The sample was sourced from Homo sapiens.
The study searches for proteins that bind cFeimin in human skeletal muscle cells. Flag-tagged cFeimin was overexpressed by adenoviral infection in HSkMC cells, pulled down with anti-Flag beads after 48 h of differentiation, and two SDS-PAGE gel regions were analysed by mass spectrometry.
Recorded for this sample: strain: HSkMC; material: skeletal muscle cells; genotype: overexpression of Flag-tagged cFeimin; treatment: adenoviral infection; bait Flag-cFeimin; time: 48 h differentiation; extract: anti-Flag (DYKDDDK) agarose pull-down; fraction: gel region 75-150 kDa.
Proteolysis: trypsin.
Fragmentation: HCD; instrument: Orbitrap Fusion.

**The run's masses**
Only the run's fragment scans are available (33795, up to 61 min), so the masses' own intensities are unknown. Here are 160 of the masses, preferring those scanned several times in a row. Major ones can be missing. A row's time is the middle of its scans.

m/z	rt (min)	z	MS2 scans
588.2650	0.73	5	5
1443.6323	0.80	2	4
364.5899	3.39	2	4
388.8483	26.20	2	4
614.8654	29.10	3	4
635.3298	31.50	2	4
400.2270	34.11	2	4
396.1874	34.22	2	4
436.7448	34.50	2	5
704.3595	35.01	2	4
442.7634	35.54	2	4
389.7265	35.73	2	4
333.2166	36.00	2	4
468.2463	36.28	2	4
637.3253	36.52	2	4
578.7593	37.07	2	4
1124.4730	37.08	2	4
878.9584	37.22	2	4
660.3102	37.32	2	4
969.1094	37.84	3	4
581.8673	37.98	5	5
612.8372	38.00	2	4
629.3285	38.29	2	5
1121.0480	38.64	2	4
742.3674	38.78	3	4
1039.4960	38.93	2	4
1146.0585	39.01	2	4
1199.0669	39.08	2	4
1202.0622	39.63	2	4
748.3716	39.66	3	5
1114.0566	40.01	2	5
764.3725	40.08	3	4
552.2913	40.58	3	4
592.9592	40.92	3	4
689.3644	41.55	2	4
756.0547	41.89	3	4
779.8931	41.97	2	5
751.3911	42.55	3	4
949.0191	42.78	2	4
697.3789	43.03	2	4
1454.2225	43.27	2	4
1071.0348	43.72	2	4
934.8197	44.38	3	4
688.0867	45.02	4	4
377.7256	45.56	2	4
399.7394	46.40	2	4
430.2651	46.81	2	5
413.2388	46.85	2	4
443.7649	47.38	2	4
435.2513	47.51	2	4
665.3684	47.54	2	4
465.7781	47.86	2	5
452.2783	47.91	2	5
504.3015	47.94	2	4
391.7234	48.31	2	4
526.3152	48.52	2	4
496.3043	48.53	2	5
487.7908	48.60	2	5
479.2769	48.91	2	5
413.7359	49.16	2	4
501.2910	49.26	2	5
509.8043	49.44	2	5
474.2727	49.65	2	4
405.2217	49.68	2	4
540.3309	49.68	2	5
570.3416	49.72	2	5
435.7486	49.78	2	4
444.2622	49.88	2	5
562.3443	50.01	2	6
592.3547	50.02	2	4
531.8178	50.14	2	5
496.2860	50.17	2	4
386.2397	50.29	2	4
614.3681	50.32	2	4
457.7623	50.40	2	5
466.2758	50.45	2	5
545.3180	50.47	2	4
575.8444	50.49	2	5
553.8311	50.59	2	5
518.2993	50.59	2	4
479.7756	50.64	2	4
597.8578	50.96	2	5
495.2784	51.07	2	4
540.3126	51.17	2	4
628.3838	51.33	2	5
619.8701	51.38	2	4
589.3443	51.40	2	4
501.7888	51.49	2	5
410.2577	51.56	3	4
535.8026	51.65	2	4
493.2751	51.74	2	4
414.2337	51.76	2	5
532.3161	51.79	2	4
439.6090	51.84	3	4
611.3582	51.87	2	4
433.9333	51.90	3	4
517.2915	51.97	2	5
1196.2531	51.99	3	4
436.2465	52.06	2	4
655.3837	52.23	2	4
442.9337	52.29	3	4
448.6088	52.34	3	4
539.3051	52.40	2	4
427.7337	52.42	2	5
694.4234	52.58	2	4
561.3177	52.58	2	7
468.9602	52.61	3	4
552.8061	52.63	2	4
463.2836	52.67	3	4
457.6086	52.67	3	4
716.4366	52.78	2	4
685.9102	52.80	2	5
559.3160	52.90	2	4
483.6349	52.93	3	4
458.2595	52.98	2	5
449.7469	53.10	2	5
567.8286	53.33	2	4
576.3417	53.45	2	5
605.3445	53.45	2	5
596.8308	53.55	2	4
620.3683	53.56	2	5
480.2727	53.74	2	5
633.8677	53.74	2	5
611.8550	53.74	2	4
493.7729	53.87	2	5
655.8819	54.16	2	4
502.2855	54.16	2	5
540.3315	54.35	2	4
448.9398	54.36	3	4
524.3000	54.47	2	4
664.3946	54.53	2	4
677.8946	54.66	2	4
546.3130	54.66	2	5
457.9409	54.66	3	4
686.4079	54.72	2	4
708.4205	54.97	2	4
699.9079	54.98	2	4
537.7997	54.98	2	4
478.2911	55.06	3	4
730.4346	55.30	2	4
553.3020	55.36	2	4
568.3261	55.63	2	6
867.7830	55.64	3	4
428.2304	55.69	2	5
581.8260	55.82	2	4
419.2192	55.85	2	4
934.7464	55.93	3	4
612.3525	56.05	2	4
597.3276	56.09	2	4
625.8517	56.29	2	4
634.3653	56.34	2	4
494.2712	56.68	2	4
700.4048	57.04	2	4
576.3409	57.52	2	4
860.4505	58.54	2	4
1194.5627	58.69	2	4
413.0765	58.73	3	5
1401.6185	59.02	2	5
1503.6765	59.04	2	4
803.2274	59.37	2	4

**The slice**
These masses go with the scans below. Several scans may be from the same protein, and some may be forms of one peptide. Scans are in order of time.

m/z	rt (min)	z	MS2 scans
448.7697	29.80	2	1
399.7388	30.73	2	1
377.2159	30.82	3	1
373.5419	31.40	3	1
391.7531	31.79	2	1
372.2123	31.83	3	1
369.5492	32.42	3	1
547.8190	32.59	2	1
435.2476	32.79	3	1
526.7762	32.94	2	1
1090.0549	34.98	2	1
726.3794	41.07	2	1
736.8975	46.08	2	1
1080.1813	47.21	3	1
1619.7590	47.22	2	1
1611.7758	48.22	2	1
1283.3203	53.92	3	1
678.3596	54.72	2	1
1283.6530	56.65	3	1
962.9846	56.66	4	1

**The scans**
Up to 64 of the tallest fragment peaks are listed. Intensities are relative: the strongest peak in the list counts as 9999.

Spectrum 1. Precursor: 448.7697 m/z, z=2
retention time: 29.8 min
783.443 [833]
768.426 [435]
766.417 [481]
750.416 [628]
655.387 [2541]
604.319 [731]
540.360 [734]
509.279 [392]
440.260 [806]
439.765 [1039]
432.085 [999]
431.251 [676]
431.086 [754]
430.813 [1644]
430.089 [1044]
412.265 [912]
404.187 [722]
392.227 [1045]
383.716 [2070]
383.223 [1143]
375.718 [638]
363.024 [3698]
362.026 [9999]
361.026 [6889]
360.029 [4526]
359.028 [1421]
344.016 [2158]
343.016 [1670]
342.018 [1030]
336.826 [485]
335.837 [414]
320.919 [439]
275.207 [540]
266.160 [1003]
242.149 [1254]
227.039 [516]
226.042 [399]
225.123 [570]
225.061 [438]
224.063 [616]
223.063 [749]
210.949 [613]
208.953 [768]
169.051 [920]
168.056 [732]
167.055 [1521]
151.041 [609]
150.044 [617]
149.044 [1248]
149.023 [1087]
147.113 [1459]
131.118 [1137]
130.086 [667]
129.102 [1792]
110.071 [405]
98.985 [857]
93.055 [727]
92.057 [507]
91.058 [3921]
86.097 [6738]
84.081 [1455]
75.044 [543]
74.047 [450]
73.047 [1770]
Possible peptides: {"IQDKHKK": 0.99}
Source protein: Spectrin beta chain, non-erythrocytic 1 (SPTBN1, Q01082)
Ion assignments: 147.11 -> y1, 275.21 -> y2, 412.27 -> y3, 540.36 -> y4, 655.39 -> y5, 783.44 -> y6, 392.23 -> y6^2+, 242.15 -> b2, 375.72 -> b6^2+, 129.10 -> y1-H2O, 130.09 -> y1-NH3, 766.42 -> y6-NH3, 383.22 -> y6-H2O^2+, 383.72 -> y6-NH3^2+, 225.12 -> b2-NH3, 604.32 -> b5-H2O, 439.77 -> parent-H2O^2+, 509.28 -> internal-DKHK, 84.08 -> imm(K-NH3), 86.10 -> imm(L/I), 110.07 -> imm(H)

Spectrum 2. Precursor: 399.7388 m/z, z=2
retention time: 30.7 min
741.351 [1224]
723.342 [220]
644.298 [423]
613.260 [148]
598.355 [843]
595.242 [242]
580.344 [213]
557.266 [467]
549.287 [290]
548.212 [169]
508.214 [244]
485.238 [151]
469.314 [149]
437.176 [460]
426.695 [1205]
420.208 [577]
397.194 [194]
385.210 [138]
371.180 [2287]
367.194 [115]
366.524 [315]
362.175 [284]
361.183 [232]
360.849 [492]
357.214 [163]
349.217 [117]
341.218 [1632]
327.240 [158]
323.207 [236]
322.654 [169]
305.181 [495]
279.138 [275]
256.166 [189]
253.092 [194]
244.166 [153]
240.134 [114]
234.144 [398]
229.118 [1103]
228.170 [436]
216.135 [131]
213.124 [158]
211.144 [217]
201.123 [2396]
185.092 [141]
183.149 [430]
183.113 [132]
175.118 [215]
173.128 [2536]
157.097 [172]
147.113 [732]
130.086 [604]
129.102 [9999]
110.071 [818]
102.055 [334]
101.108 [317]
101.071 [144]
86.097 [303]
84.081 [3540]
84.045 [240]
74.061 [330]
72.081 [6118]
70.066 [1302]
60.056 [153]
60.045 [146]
Possible peptides: {"TVEKPPK": 0.99}
Source protein: Spectrin beta chain, non-erythrocytic 1 (SPTBN1, Q01082) (or a close relative)
Ion assignments: 147.11 -> y1, 244.17 -> y2, 341.22 -> y3, 469.31 -> y4, 598.36 -> y5, 349.22 -> y6^2+, 201.12 -> b2, 129.10 -> y1-H2O, 130.09 -> y1-NH3, 323.21 -> y3-H2O, 580.34 -> y5-H2O, 183.11 -> b2-H2O, 74.06 -> a1, 173.13 -> a2, 357.21 -> internal-VEK, 70.07 -> imm(P), 72.08 -> imm(V), 84.05 -> imm(E-H2O), 84.08 -> imm(K-NH3), 101.11 -> imm(K), 102.06 -> imm(E)
Probably co-isolated: VKVEPSHDASK (3+), giving 228.17 -> b2, 234.14 -> y2, 305.18 -> y3, 327.24 -> b3, 420.21 -> y4, 557.27 -> y5, 644.30 -> y6, 741.35 -> y7

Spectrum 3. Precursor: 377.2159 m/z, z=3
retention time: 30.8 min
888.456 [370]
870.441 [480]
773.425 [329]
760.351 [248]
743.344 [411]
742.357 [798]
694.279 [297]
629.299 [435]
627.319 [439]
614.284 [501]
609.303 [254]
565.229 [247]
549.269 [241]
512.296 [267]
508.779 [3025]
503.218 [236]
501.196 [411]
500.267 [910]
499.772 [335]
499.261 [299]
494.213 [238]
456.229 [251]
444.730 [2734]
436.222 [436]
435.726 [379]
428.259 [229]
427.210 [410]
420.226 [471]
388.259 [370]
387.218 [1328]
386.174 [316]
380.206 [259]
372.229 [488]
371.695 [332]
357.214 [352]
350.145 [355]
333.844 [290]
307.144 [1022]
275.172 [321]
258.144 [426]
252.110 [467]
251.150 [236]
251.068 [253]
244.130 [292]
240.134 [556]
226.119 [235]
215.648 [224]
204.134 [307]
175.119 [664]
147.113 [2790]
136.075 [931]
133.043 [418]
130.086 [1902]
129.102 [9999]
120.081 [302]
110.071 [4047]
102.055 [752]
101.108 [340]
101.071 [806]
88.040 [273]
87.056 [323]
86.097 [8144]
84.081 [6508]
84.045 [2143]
Possible peptides: {"LKDNRDLQK": 0.99}
Source protein: Spectrin beta chain, non-erythrocytic 1 (SPTBN1, Q01082)
Ion assignments: 147.11 -> y1, 275.17 -> y2, 388.26 -> y3, 773.43 -> y6, 387.22 -> y6^2+, 888.46 -> y7, 444.73 -> y7^2+, 508.78 -> y8^2+, 357.21 -> b3, 371.70 -> b6^2+, 129.10 -> y1-H2O, 130.09 -> y1-NH3, 258.14 -> y2-NH3, 870.44 -> y7-H2O, 435.73 -> y7-H2O^2+, 436.22 -> y7-NH3^2+, 499.77 -> y8-H2O^2+, 500.27 -> y8-NH3^2+, 499.26 -> internal-NRDL, 84.05 -> imm(Q-NH3), 84.08 -> imm(K-NH3), 86.10 -> imm(L/I), 87.06 -> imm(N), 88.04 -> imm(D), 101.07 -> imm(Q), 101.11 -> imm(K)

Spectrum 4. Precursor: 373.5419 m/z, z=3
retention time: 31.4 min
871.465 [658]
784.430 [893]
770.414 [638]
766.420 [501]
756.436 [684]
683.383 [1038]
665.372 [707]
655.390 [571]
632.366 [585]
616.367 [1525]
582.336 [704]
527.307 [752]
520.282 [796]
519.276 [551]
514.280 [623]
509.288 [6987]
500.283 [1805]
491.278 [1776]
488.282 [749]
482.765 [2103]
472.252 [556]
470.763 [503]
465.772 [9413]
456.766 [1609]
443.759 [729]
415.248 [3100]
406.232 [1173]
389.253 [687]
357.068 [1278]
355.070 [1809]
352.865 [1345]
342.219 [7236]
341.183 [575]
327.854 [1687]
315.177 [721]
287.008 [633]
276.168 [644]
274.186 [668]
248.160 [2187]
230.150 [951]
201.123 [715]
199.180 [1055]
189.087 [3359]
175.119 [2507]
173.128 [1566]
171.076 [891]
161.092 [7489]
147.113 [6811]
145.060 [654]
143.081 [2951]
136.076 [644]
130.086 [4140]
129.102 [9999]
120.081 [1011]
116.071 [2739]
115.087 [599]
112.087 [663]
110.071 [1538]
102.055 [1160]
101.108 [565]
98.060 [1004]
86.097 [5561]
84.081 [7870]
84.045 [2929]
Possible peptides: {"TSTGRPLGTTK": 0.99}
Source protein: UPF0461 protein C5orf24 (C5orf24, Q7Z6I8)
Ion assignments: 147.11 -> y1, 248.16 -> y2, 406.23 -> y4, 616.37 -> y6, 415.25 -> y8^2+, 465.77 -> y9^2+, 509.29 -> y10^2+, 189.09 -> b2, 770.41 -> b8, 871.47 -> b9, 129.10 -> y1-H2O, 130.09 -> y1-NH3, 230.15 -> y2-H2O, 116.07 -> y2-NH3^2+, 456.77 -> y9-H2O^2+, 500.28 -> y10-H2O^2+, 171.08 -> b2-H2O, 161.09 -> a2, 315.18 -> internal-TGR, 84.08 -> imm(K-NH3), 86.10 -> imm(L/I), 101.11 -> imm(K), 112.09 -> imm(R-NH3)

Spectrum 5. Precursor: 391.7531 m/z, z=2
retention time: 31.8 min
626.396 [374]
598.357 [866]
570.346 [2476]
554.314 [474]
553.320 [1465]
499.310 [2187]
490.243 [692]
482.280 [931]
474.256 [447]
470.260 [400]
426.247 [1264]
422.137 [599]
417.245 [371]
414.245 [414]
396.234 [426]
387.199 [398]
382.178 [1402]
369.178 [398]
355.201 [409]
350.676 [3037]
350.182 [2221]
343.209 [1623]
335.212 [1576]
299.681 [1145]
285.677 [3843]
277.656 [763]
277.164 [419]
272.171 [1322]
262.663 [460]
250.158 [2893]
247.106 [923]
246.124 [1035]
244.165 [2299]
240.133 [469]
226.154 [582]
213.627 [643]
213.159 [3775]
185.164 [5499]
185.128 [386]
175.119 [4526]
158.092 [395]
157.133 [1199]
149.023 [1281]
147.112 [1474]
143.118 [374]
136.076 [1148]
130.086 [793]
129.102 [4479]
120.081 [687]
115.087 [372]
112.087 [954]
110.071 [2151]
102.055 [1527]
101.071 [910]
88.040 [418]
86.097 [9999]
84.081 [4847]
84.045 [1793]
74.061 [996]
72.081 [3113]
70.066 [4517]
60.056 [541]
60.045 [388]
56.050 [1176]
Possible peptides: {"LVAPARR": 0.85, "other": 0.15}
Source protein: DNA polymerase delta catalytic subunit (POLD1, P28340)
Ion assignments: 175.12 -> y1, 499.31 -> y4, 250.16 -> y4^2+, 570.35 -> y5, 285.68 -> y5^2+, 335.21 -> y6^2+, 213.16 -> b2, 158.09 -> y1-NH3, 482.28 -> y4-NH3, 553.32 -> y5-NH3, 277.16 -> y5-NH3^2+, 185.16 -> a2, 240.13 -> internal-APA, 396.23 -> internal-APAR, 70.07 -> imm(P), 72.08 -> imm(V), 86.10 -> imm(L/I), 112.09 -> imm(R-NH3)

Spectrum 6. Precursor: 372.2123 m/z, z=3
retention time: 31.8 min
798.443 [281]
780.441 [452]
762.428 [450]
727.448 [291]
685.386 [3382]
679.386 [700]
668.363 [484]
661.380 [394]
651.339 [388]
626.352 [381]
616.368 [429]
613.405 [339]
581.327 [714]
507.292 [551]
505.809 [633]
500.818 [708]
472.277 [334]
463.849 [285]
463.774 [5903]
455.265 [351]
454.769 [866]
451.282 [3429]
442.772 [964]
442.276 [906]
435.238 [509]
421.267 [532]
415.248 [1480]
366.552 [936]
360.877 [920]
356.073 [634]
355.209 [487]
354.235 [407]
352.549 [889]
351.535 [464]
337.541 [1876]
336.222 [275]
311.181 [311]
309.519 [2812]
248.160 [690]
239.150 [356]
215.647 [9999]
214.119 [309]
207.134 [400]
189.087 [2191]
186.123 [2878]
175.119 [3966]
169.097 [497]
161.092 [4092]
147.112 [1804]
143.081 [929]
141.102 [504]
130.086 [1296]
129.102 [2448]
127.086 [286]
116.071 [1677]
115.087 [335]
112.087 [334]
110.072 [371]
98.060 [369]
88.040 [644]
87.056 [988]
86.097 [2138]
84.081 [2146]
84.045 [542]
Possible peptides: {"TSPGRPLGTTK": 0.99}
Source protein: UPF0461 protein C5orf24 (C5orf24, Q7Z6I8)
Ion assignments: 147.11 -> y1, 248.16 -> y2, 616.37 -> y6, 415.25 -> y8^2+, 463.77 -> y9^2+, 309.52 -> y9^3+, 507.29 -> y10^2+, 189.09 -> b2, 129.10 -> y1-H2O, 130.09 -> y1-NH3, 116.07 -> y2-NH3^2+, 454.77 -> y9-H2O^2+, 455.27 -> y9-NH3^2+, 161.09 -> a2, 311.18 -> internal-PGR, 84.08 -> imm(K-NH3), 86.10 -> imm(L/I), 112.09 -> imm(R-NH3)

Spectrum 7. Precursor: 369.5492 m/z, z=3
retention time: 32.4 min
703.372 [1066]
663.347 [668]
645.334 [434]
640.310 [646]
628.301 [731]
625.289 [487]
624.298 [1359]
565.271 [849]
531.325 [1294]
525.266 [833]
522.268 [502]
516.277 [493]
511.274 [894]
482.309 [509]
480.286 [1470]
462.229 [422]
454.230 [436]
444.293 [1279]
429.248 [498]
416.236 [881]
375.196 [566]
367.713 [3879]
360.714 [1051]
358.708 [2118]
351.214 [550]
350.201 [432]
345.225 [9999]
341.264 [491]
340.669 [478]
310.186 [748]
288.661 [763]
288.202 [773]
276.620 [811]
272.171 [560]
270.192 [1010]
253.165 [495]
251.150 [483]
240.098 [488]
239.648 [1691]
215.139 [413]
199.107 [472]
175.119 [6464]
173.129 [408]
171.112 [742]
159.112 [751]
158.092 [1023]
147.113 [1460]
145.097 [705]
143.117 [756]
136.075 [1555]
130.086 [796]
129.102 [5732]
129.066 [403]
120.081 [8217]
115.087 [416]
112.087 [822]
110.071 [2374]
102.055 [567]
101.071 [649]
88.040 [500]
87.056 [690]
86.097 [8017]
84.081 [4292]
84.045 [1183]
Possible peptides: {"FKKGDSVGLR": 0.99}
Source protein: Tight junction protein 2 (TJP2, Q9UDY2)
Ion assignments: 175.12 -> y1, 288.20 -> y2, 345.23 -> y3, 444.29 -> y4, 531.33 -> y5, 703.37 -> y7, 416.24 -> y8^2+, 480.29 -> y9^2+, 288.66 -> b5^2+, 663.35 -> b6, 158.09 -> y1-NH3, 270.19 -> y2-H2O, 645.33 -> b6-H2O, 143.12 -> internal-GL-CO, 171.11 -> internal-GL, 429.25 -> internal-KKGD, 84.08 -> imm(K-NH3), 86.10 -> imm(L/I), 88.04 -> imm(D), 112.09 -> imm(R-NH3), 120.08 -> imm(F)

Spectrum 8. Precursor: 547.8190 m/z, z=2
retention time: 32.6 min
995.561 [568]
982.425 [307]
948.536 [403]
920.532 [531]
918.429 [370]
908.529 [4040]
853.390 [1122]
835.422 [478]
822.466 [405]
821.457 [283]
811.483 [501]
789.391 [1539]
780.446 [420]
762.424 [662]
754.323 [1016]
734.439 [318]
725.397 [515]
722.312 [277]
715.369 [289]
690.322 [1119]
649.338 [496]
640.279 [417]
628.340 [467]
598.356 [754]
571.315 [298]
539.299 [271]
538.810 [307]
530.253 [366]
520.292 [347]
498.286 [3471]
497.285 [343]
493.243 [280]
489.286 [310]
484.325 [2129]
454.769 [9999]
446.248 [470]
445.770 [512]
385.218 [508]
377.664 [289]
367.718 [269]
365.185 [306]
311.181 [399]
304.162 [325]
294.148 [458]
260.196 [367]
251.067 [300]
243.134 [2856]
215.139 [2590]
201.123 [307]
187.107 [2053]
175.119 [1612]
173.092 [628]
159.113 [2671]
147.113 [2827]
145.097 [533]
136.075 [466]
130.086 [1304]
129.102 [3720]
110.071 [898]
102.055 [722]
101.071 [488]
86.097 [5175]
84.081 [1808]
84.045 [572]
Possible peptides: {"VSPGRPPGSIK": 0.99}
Source protein: UPF0461 protein C5orf24 (C5orf24, Q7Z6I8)
Ion assignments: 147.11 -> y1, 260.20 -> y2, 598.36 -> y6, 811.48 -> y8, 908.53 -> y9, 454.77 -> y9^2+, 995.56 -> y10, 498.29 -> y10^2+, 187.11 -> b2, 497.29 -> b5, 948.54 -> b10, 129.10 -> y1-H2O, 130.09 -> y1-NH3, 445.77 -> y9-H2O^2+, 489.29 -> y10-H2O^2+, 159.11 -> a2, 920.53 -> a10, 538.81 -> parent-H2O^2+, 539.30 -> parent-NH3^2+, 201.12 -> internal-SI, 311.18 -> internal-PGR, 84.08 -> imm(K-NH3), 86.10 -> imm(L/I)
Probably co-isolated: LEVNM[Oxidation]QAM[Oxidation]K (2+), giving 243.13 -> b2, 294.15 -> y2, 365.19 -> y3, 493.24 -> y4, 640.28 -> y5, 754.32 -> y6, 853.39 -> y7

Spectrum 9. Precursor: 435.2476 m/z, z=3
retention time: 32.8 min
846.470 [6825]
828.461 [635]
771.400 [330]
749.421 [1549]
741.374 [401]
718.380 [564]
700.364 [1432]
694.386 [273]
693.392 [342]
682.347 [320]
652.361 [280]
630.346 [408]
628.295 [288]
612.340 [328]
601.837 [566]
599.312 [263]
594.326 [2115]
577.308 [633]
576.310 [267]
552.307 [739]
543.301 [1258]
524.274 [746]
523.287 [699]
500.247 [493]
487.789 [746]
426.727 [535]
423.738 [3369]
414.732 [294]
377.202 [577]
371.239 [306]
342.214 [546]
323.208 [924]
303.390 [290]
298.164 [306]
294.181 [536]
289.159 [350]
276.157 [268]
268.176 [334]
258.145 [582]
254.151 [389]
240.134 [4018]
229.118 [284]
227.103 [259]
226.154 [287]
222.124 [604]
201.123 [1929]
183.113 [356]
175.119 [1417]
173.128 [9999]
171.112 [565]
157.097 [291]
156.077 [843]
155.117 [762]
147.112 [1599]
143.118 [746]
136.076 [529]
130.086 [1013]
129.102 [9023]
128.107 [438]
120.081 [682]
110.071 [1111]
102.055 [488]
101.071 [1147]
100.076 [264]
Relative to scan 2, this peptide measures about 505.26 Da heavier. Recurring here: that scan's b2 and y1. Moved by the same mass, divided by the ion's charge: scan 2's y2 to 749.42 (y6 here), y3 to 846.47 (y7 here), y6^2+ to 601.84 (y10^2+ here).
Possible peptides: {"TVEKPPKFTEK": 0.99}
Source protein: Spectrin beta chain, non-erythrocytic 1 (SPTBN1, Q01082) (or a close relative)
Ion assignments: 147.11 -> y1, 276.16 -> y2, 377.20 -> y3, 524.27 -> y4, 749.42 -> y6, 846.47 -> y7, 423.74 -> y7^2+, 487.79 -> y8^2+, 552.31 -> y9^2+, 601.84 -> y10^2+, 201.12 -> b2, 652.36 -> b6, 129.10 -> y1-H2O, 130.09 -> y1-NH3, 258.15 -> y2-H2O, 828.46 -> y7-H2O, 414.73 -> y7-H2O^2+, 543.30 -> y9-H2O^2+, 183.11 -> b2-H2O, 173.13 -> a2, 226.15 -> internal-KP, 229.12 -> internal-VE, 323.21 -> internal-KPP, 700.36 -> internal-PPKFTE, 102.06 -> imm(E), 120.08 -> imm(F)

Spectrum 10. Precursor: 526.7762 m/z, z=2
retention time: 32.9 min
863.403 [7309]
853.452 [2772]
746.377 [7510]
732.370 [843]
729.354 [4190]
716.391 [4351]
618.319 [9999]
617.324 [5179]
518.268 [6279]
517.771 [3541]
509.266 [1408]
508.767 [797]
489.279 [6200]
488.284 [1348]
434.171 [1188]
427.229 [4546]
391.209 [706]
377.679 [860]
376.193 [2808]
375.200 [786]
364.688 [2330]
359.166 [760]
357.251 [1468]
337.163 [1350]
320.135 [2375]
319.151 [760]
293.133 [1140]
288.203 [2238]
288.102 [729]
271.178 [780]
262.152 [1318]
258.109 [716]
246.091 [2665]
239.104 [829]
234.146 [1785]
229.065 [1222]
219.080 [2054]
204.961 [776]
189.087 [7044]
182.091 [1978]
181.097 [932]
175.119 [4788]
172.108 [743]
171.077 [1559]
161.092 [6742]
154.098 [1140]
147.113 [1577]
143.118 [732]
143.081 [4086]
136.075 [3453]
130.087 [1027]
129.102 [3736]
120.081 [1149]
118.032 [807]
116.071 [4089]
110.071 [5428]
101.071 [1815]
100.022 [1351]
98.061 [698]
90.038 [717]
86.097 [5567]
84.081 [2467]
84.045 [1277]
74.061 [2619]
Possible peptides: {"QAHVELAER": 0.99}
Source protein: DNA polymerase delta catalytic subunit (POLD1, P28340)
Ion assignments: 175.12 -> y1, 375.20 -> y3, 488.28 -> y4, 617.32 -> y5, 716.39 -> y6, 853.45 -> y7, 427.23 -> y7^2+, 337.16 -> b3, 182.09 -> b2-H2O, 319.15 -> b3-H2O, 320.14 -> b3-NH3, 732.37 -> b7-NH3, 101.07 -> a1, 172.11 -> a2, 517.77 -> parent-H2O^2+, 518.27 -> parent-NH3^2+, 84.05 -> imm(E-H2O), 86.10 -> imm(L/I), 110.07 -> imm(H)

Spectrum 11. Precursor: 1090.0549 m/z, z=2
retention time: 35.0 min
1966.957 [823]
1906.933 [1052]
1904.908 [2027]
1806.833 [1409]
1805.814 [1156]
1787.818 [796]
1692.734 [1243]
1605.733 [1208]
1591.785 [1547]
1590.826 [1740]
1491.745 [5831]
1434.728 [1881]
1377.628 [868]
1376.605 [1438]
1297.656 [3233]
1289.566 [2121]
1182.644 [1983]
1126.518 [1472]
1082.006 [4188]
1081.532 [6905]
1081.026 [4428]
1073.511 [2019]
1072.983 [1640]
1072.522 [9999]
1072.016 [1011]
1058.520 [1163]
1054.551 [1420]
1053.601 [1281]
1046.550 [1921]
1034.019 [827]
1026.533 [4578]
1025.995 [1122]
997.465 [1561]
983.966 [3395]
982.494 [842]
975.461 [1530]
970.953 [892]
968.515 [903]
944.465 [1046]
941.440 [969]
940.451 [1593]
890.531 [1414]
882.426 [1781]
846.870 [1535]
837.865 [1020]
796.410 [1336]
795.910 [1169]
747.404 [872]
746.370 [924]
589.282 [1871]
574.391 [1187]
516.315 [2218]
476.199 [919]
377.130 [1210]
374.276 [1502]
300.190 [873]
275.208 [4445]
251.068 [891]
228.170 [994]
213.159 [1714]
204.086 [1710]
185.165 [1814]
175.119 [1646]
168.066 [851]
Possible peptides: {"IVSSSDVGHDEYSTQSLVKK": 0.99}
Source protein: Spectrin beta chain, non-erythrocytic 1 (SPTBN1, Q01082)
Ion assignments: 275.21 -> y2, 374.28 -> y3, 574.39 -> y5, 890.53 -> y8, 1053.60 -> y9, 1182.64 -> y10, 1297.66 -> y11, 1434.73 -> y12, 1491.75 -> y13, 746.37 -> y13^2+, 1590.83 -> y14, 795.91 -> y14^2+, 940.45 -> y17^2+, 1966.96 -> y18, 983.97 -> y18^2+, 213.16 -> b2, 300.19 -> b3, 589.28 -> b6, 882.43 -> b9, 997.47 -> b10, 1126.52 -> b11, 1289.57 -> b12, 1376.61 -> b13, 1605.73 -> b15, 1692.73 -> b16, 846.87 -> b16^2+, 1805.81 -> b17, 1904.91 -> b18, 975.46 -> y18-NH3^2+, 837.87 -> b16-H2O^2+, 1787.82 -> b17-H2O, 185.17 -> a2, 1081.03 -> parent-H2O^2+, 1081.53 -> parent-NH3^2+, 228.17 -> internal-VK, 377.13 -> internal-SSSD, 796.41 -> y14^2+ isotope

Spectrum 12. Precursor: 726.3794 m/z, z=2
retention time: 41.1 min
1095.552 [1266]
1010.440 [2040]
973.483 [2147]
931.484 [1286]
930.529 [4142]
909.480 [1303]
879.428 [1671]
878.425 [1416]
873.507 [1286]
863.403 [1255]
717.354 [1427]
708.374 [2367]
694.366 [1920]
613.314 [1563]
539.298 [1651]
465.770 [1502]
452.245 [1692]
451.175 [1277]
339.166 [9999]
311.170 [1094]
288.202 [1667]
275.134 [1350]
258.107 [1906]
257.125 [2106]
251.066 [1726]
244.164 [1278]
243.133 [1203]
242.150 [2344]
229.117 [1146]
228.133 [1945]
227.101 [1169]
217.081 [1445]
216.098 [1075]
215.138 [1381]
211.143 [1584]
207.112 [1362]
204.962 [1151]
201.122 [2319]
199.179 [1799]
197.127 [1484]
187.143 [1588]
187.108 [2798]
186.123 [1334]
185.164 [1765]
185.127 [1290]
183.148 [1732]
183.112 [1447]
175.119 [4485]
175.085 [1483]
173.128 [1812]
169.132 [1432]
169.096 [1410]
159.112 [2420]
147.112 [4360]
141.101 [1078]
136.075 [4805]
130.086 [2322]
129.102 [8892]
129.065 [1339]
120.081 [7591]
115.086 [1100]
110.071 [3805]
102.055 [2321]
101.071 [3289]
Possible peptides: {"[Gln->pyro-Glu]-QAMHEGLLM[Oxidation]PVVK": 0.60, "other": 0.40}
Source protein: DNA polymerase delta catalytic subunit (POLD1, P28340), if the peptide is right
Ion assignments: 147.11 -> y1, 451.18 -> b4, 863.40 -> b8, 1010.44 -> b9, 129.10 -> y1-H2O, 130.09 -> y1-NH3, 717.35 -> parent-H2O^2+, 101.07 -> imm(Q), 102.06 -> imm(E), 110.07 -> imm(H)

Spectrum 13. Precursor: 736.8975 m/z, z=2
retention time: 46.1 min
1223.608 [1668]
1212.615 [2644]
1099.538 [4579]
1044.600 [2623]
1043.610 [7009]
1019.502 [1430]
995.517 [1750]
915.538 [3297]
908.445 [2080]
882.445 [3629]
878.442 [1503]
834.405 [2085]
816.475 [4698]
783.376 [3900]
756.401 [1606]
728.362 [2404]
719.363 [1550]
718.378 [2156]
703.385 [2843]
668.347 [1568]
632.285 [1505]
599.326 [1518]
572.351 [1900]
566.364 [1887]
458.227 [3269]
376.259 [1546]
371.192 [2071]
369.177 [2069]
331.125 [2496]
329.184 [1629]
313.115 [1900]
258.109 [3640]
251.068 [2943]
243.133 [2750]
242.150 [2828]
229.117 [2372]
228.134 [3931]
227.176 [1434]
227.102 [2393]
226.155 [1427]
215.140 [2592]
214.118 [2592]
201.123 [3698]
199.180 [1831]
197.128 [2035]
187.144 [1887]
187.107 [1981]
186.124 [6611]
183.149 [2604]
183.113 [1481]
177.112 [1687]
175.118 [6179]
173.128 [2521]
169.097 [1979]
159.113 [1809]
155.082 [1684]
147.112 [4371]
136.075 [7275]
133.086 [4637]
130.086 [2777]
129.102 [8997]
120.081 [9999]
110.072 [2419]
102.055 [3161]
Possible peptides: {"DTNVQVLMVLGAGR": 0.99}
Source protein: Protein arginine N-methyltransferase 5 (PRMT5, O14744)
Ion assignments: 175.12 -> y1, 572.35 -> y6, 703.39 -> y7, 816.48 -> y8, 915.54 -> y9, 1043.61 -> y10, 331.13 -> b3, 313.12 -> b3-H2O

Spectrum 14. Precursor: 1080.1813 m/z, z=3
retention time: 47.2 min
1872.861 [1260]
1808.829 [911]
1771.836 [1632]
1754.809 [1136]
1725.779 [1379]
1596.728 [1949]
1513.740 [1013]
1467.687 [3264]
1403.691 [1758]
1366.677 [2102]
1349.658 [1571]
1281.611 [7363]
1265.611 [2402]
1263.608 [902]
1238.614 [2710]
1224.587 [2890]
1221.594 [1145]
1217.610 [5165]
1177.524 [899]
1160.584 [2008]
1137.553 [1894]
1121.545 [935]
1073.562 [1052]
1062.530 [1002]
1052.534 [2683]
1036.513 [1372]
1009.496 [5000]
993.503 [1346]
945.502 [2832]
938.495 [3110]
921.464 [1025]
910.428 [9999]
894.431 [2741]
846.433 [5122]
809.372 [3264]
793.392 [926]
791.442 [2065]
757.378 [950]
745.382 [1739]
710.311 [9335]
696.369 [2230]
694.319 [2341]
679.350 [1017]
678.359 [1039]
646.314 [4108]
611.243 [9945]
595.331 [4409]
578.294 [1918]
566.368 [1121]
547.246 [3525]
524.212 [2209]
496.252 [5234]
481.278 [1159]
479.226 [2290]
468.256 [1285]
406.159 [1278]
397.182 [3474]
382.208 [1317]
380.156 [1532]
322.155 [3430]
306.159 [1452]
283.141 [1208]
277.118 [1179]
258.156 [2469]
Possible peptides: {"NPNAVVTLENWQFEEWGSQVTVVSSDM[Oxidation]R": 0.99}
Source protein: Protein arginine N-methyltransferase 5 (PRMT5, O14744)
Ion assignments: 322.16 -> y2, 524.21 -> y4, 611.24 -> y5, 710.31 -> y6, 809.37 -> y7, 910.43 -> y8, 1009.50 -> y9, 1137.55 -> y10, 1224.59 -> y11, 1281.61 -> y12, 1467.69 -> y13, 1596.73 -> y14, 1725.78 -> y15, 1872.86 -> y16, 397.18 -> b4, 496.25 -> b5, 696.37 -> b7, 938.50 -> b9, 1052.53 -> b10, 1238.61 -> b11, 1366.68 -> b12, 1513.74 -> b13, 1771.84 -> b15, 258.16 -> y2-CH4SO, 547.25 -> y5-CH4SO, 646.31 -> y6-CH4SO, 745.38 -> y7-CH4SO, 846.43 -> y8-CH4SO, 945.50 -> y9-CH4SO, 1073.56 -> y10-CH4SO, 1160.58 -> y11-CH4SO, 1217.61 -> y12-CH4SO, 1263.61 -> y12-H2O, 1403.69 -> y13-CH4SO, 380.16 -> b4-NH3, 479.23 -> b5-NH3, 578.29 -> b6-NH3, 678.36 -> b7-H2O, 791.44 -> b8-H2O, 921.46 -> b9-NH3, 1221.59 -> b11-NH3, 1349.66 -> b12-NH3, 1754.81 -> b15-NH3, 468.26 -> a5, 277.12 -> internal-FE, 283.14 -> internal-PNA, 382.21 -> internal-PNAV, 406.16 -> internal-FEE, 481.28 -> internal-PNAVV

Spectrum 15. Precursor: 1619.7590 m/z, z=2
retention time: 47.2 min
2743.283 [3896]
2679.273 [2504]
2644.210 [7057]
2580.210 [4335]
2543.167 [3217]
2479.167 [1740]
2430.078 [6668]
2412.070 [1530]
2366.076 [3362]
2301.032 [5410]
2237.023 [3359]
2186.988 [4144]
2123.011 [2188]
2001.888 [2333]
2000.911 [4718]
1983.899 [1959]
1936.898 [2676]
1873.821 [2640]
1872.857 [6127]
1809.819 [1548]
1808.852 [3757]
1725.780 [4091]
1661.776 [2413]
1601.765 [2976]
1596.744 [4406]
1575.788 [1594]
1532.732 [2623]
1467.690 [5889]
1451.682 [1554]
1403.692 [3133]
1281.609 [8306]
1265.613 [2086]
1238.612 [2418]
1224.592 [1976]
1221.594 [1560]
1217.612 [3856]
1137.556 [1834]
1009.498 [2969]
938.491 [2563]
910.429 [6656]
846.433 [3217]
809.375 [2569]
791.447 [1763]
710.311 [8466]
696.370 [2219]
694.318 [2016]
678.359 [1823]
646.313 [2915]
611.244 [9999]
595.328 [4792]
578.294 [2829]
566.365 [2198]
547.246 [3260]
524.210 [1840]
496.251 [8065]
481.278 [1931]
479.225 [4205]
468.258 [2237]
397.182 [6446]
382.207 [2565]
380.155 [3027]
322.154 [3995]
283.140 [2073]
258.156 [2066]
The same neutral mass as scan 14, in a different charge state and at about the same time. The peaks in common include scan 14's y9, y10, y11, y12, y13, y14, y15 and y16.
Possible peptides: {"NPNAVVTLENWQFEEWGSQVTVVSSDM[Oxidation]R": 0.99}
Source protein: Protein arginine N-methyltransferase 5 (PRMT5, O14744)
Ion assignments: 322.15 -> y2, 524.21 -> y4, 611.24 -> y5, 710.31 -> y6, 809.38 -> y7, 910.43 -> y8, 1009.50 -> y9, 1137.56 -> y10, 1224.59 -> y11, 1281.61 -> y12, 1467.69 -> y13, 1596.74 -> y14, 1725.78 -> y15, 1872.86 -> y16, 2000.91 -> y17, 2186.99 -> y18, 2301.03 -> y19, 2430.08 -> y20, 2543.17 -> y21, 2644.21 -> y22, 2743.28 -> y23, 397.18 -> b4, 496.25 -> b5, 595.33 -> b6, 696.37 -> b7, 938.49 -> b9, 1238.61 -> b11, 258.16 -> y2-CH4SO, 547.25 -> y5-CH4SO, 646.31 -> y6-CH4SO, 846.43 -> y8-CH4SO, 1217.61 -> y12-CH4SO, 1403.69 -> y13-CH4SO, 1532.73 -> y14-CH4SO, 1661.78 -> y15-CH4SO, 1808.85 -> y16-CH4SO, 1936.90 -> y17-CH4SO, 1983.90 -> y17-NH3, 2237.02 -> y19-CH4SO, 2366.08 -> y20-CH4SO, 2412.07 -> y20-H2O, 2479.17 -> y21-CH4SO, 2580.21 -> y22-CH4SO, 2679.27 -> y23-CH4SO, 380.16 -> b4-NH3, 479.23 -> b5-NH3, 578.29 -> b6-NH3, 678.36 -> b7-H2O, 791.45 -> b8-H2O, 1221.59 -> b11-NH3, 468.26 -> a5, 283.14 -> internal-PNA, 382.21 -> internal-PNAV, 481.28 -> internal-PNAVV

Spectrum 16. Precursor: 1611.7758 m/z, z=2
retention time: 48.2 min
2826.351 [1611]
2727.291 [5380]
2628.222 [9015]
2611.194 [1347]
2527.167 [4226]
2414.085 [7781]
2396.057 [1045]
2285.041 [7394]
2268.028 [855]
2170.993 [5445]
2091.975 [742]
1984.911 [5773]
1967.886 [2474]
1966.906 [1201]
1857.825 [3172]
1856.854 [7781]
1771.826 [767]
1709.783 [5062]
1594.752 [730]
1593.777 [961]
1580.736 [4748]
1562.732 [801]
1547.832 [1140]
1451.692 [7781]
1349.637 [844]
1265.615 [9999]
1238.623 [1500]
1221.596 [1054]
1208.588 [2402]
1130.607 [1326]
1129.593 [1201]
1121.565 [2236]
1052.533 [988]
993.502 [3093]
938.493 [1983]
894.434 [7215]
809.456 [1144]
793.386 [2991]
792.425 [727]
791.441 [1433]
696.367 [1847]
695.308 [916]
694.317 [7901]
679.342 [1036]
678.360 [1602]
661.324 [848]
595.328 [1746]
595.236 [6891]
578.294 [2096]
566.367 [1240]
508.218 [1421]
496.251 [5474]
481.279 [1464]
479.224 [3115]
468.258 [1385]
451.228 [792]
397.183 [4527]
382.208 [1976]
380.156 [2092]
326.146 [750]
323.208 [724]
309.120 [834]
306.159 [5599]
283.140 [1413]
Relative to scan 15, the neutral mass is about 15.97 Da lighter. The peaks in common include scan 15's b4, b5, b6, b7, b9 and b11. Shifted by that mass: scan 15's y10 to 1121.57, y12 to 1265.62, y13 to 1451.69, y15 to 1709.78, y16 to 1856.85.
Possible peptides: {"NPNAVVTLENWQFEEWGSQVTVVSSDMR": 0.99}
Source protein: Protein arginine N-methyltransferase 5 (PRMT5, O14744)
Ion assignments: 306.16 -> y2, 508.22 -> y4, 694.32 -> y6, 793.39 -> y7, 894.43 -> y8, 993.50 -> y9, 1121.57 -> y10, 1208.59 -> y11, 1265.62 -> y12, 1451.69 -> y13, 1580.74 -> y14, 1709.78 -> y15, 1856.85 -> y16, 1984.91 -> y17, 2170.99 -> y18, 2285.04 -> y19, 2414.09 -> y20, 2527.17 -> y21, 2727.29 -> y23, 2826.35 -> y24, 326.15 -> b3, 397.18 -> b4, 496.25 -> b5, 595.33 -> b6, 696.37 -> b7, 809.46 -> b8, 938.49 -> b9, 1052.53 -> b10, 1238.62 -> b11, 1771.83 -> b15, 1562.73 -> y14-H2O, 1966.91 -> y17-H2O, 1967.89 -> y17-NH3, 2268.03 -> y19-NH3, 2396.06 -> y20-H2O, 2611.19 -> y22-NH3, 309.12 -> b3-NH3, 380.16 -> b4-NH3, 479.22 -> b5-NH3, 578.29 -> b6-NH3, 678.36 -> b7-H2O, 679.34 -> b7-NH3, 791.44 -> b8-H2O, 792.43 -> b8-NH3, 1221.60 -> b11-NH3, 1349.64 -> b12-NH3, 468.26 -> a5, 283.14 -> internal-PNA, 382.21 -> internal-PNAV, 481.28 -> internal-PNAVV

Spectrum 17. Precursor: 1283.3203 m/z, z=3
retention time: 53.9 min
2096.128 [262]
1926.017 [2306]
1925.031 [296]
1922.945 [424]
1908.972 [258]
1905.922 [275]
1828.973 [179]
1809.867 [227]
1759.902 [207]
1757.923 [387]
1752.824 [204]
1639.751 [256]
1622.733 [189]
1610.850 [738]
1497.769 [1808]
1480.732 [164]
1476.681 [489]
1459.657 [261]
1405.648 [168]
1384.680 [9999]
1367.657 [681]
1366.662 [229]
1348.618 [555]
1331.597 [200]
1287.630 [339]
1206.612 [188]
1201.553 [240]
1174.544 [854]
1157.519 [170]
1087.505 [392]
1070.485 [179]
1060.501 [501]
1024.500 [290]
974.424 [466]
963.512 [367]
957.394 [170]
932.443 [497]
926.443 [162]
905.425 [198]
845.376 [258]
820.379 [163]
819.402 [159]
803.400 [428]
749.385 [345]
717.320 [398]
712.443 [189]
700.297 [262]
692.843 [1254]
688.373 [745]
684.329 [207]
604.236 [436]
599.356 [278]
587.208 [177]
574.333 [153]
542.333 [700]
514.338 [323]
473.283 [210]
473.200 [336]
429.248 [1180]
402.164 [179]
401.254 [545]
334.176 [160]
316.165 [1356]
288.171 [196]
Possible peptides: {"NSEAAMLQELNFGAYLGLPAFLLPLNQEDNTNLAR": 0.99}
Source protein: Protein arginine N-methyltransferase 5 (PRMT5, O14744)
Ion assignments: 473.28 -> y4, 574.33 -> y5, 688.37 -> y6, 803.40 -> y7, 932.44 -> y8, 1060.50 -> y9, 1174.54 -> y10, 1287.63 -> y11, 1384.68 -> y12, 692.84 -> y12^2+, 1497.77 -> y13, 749.39 -> y13^2+, 1610.85 -> y14, 1757.92 -> y15, 1828.97 -> y16, 1926.02 -> y17, 963.51 -> y17^2+, 2096.13 -> y19, 402.16 -> b4, 473.20 -> b5, 604.24 -> b6, 717.32 -> b7, 845.38 -> b8, 974.42 -> b9, 1087.51 -> b10, 1201.55 -> b11, 1348.62 -> b12, 1405.65 -> b13, 1476.68 -> b14, 1639.75 -> b15, 1752.82 -> b16, 1809.87 -> b17, 1922.95 -> b18, 1157.52 -> y10-NH3, 1366.66 -> y12-H2O, 1367.66 -> y12-NH3, 684.33 -> y12-NH3^2+, 1480.73 -> y13-NH3, 1908.97 -> y17-NH3, 587.21 -> b6-NH3, 700.30 -> b7-NH3, 957.39 -> b9-NH3, 1070.49 -> b10-NH3, 1331.60 -> b12-NH3, 1459.66 -> b14-NH3, 1622.73 -> b15-NH3, 1905.92 -> b18-NH3, 316.17 -> internal-PAF, 334.18 -> internal-YLG, 429.25 -> internal-LPAF, 542.33 -> internal-PAFLL

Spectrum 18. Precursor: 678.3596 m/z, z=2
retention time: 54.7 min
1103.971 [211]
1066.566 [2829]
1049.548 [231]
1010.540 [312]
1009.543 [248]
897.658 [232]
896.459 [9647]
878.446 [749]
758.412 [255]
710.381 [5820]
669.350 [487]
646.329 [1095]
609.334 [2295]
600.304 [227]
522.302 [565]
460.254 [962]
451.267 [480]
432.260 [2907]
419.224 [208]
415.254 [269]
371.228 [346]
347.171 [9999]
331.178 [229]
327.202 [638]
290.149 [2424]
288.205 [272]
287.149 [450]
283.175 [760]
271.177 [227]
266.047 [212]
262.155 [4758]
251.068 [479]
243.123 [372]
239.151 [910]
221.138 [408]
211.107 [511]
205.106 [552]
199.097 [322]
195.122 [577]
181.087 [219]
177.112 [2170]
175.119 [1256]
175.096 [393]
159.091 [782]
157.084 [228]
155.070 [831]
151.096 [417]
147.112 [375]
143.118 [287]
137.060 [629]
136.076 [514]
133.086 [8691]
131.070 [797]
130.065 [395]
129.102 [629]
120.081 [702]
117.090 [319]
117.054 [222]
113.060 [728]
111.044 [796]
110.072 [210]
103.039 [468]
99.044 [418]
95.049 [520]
Possible peptides: {"KRDPGSAPSLGDR": 0.65, "other": 0.35}
Source protein: DNA polymerase delta catalytic subunit (POLD1, P28340), if the peptide is right
Ion assignments: 175.12 -> y1, 290.15 -> y2, 347.17 -> y3, 460.25 -> y4, 896.46 -> b9, 1009.54 -> b10, 1066.57 -> b11, 878.45 -> b9-H2O, 1049.55 -> b11-NH3, 669.35 -> parent-H2O^2+, 1010.54 -> b10 isotope

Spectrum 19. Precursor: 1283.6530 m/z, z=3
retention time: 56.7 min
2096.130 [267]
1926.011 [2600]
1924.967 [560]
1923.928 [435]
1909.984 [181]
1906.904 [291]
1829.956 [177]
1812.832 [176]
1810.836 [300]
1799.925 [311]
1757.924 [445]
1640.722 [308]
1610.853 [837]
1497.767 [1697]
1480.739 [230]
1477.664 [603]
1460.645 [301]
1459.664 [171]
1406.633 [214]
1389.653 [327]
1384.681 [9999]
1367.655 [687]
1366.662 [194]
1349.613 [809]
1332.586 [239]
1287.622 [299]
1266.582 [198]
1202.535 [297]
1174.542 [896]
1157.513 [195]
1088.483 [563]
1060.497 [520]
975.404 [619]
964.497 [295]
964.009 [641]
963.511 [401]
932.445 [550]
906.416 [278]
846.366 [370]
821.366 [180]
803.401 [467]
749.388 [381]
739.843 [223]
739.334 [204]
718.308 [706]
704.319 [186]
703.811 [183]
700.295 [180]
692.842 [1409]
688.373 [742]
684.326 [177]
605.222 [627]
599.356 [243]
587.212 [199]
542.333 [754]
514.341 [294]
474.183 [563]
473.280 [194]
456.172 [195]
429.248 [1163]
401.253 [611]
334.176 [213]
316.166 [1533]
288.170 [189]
Compared with scan 17, the neutral mass is about 1.00 Da heavier. Shared peaks include that scan's y12^2+, y13, y13^2+, y14, y15, y17, y17^2+ and y19. Moved by the same mass: scan 17's b6 to 605.22, b7 to 718.31, b8 to 846.37, b9 to 975.40, b10 to 1088.48.
Possible peptides: {"N[Deamidated]SEAAMLQELNFGAYLGLPAFLLPLNQEDNTNLAR": 0.95}
Source protein: Protein arginine N-methyltransferase 5 (PRMT5, O14744)
Ion assignments: 473.28 -> y4, 688.37 -> y6, 803.40 -> y7, 932.45 -> y8, 1060.50 -> y9, 1174.54 -> y10, 1287.62 -> y11, 1384.68 -> y12, 692.84 -> y12^2+, 1497.77 -> y13, 749.39 -> y13^2+, 1610.85 -> y14, 1757.92 -> y15, 1926.01 -> y17, 963.51 -> y17^2+, 2096.13 -> y19, 474.18 -> b5, 605.22 -> b6, 718.31 -> b7, 846.37 -> b8, 975.40 -> b9, 1088.48 -> b10, 1202.54 -> b11, 1349.61 -> b12, 1406.63 -> b13, 1477.66 -> b14, 1640.72 -> b15, 1810.84 -> b17, 1923.93 -> b18, 1157.51 -> y10-NH3, 1366.66 -> y12-H2O, 1367.66 -> y12-NH3, 684.33 -> y12-NH3^2+, 1480.74 -> y13-NH3, 456.17 -> b5-H2O, 587.21 -> b6-H2O, 700.30 -> b7-H2O, 1332.59 -> b12-NH3, 1459.66 -> b14-H2O, 1460.65 -> b14-NH3, 1906.90 -> b18-NH3, 1924.97 -> parent^2+, 316.17 -> internal-PAF, 334.18 -> internal-YLG, 429.25 -> internal-LPAF, 542.33 -> internal-PAFLL, 964.01 -> y17^2+ isotope

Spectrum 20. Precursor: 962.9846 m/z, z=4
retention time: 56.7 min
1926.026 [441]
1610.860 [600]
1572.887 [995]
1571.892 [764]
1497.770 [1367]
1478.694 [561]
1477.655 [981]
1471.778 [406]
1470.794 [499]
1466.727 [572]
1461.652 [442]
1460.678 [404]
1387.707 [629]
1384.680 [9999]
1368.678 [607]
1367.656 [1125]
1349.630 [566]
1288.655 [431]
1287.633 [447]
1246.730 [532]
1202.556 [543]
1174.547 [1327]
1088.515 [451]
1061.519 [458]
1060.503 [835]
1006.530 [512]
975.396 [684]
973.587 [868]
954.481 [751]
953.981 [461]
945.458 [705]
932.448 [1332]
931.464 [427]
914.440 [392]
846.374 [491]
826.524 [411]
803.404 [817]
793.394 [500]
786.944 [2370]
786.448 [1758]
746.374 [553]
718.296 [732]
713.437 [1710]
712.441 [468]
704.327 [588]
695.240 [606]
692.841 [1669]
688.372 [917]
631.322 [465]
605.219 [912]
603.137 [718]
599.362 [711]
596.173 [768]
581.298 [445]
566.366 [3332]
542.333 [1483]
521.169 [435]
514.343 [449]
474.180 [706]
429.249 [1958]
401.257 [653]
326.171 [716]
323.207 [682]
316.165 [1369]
Same neutral mass as scan 19, in a different charge state and at about the same time. Shared peaks include that scan's y9, y10, y11, y12, y12^2+, y13, y14 and y17.
Possible peptides: {"N[Deamidated]SEAAMLQELNFGAYLGLPAFLLPLNQEDNTNLAR": 0.90}
Source protein: Protein arginine N-methyltransferase 5 (PRMT5, O14744)
Ion assignments: 688.37 -> y6, 803.40 -> y7, 932.45 -> y8, 1060.50 -> y9, 1174.55 -> y10, 1287.63 -> y11, 1384.68 -> y12, 692.84 -> y12^2+, 1497.77 -> y13, 1610.86 -> y14, 1926.03 -> y17, 474.18 -> b5, 605.22 -> b6, 718.30 -> b7, 846.37 -> b8, 975.40 -> b9, 1202.56 -> b11, 1349.63 -> b12, 1477.66 -> b14, 914.44 -> y8-H2O, 1367.66 -> y12-NH3, 316.17 -> internal-PAF, 429.25 -> internal-LPAF, 542.33 -> internal-PAFLL

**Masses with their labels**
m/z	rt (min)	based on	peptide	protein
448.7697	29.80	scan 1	IQDKHKK	SPTBN1
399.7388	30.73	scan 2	TVEKPPK	SPTBN1 (or a close relative)
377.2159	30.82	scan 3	LKDNRDLQK	SPTBN1
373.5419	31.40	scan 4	TSTGRPLGTTK	C5orf24
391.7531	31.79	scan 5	LVAPARR	POLD1
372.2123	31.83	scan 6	TSPGRPLGTTK	C5orf24
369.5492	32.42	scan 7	FKKGDSVGLR	TJP2
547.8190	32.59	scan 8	VSPGRPPGSIK	C5orf24
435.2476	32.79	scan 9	TVEKPPKFTEK	SPTBN1 (or a close relative)
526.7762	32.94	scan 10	QAHVELAER	POLD1
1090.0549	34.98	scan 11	IVSSSDVGHDEYSTQSLVKK	SPTBN1
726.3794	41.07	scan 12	[Gln->pyro-Glu]-QAMHEGLLM[Oxidation]PVVK (uncertain)	POLD1, if the peptide is right
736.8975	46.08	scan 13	DTNVQVLMVLGAGR	PRMT5
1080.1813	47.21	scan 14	NPNAVVTLENWQFEEWGSQVTVVSSDM[Oxidation]R	PRMT5
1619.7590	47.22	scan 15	NPNAVVTLENWQFEEWGSQVTVVSSDM[Oxidation]R	PRMT5
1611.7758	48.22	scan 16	NPNAVVTLENWQFEEWGSQVTVVSSDMR	PRMT5
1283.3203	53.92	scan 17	NSEAAMLQELNFGAYLGLPAFLLPLNQEDNTNLAR	PRMT5
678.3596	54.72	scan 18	KRDPGSAPSLGDR (uncertain)	POLD1, if the peptide is right
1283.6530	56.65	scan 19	N[Deamidated]SEAAMLQELNFGAYLGLPAFLLPLNQEDNTNLAR	PRMT5
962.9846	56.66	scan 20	N[Deamidated]SEAAMLQELNFGAYLGLPAFLLPLNQEDNTNLAR	PRMT5

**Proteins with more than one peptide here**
- Scans 1, 2, 3, 9 and 11: 5 peptides of Spectrin beta chain, non-erythrocytic 1 (SPTBN1, Q01082). These scans cover residues 349-359, 766-785, 1271-1279 and 1821-1827 of its 2364 residues. 2 of the peptides could also come from a close relative.
- Scans 4, 6 and 8: 3 peptides of UPF0461 protein C5orf24 (C5orf24, Q7Z6I8). These scans cover residues 104-114, 120-130 and 136-146 of its 188 residues.
- Scans 5 and 10: 2 peptides of DNA polymerase delta catalytic subunit (POLD1, P28340). These scans cover residues 219-225 and 898-906 of its 1107 residues. Scans 12 and 18 may belong here too.
- Scans 13, 14, 15, 16, 17, 19 and 20: 3 peptides of Protein arginine N-methyltransferase 5 (PRMT5, O14744). These scans cover residues 102-136, 355-368 and 394-421 of its 637 residues.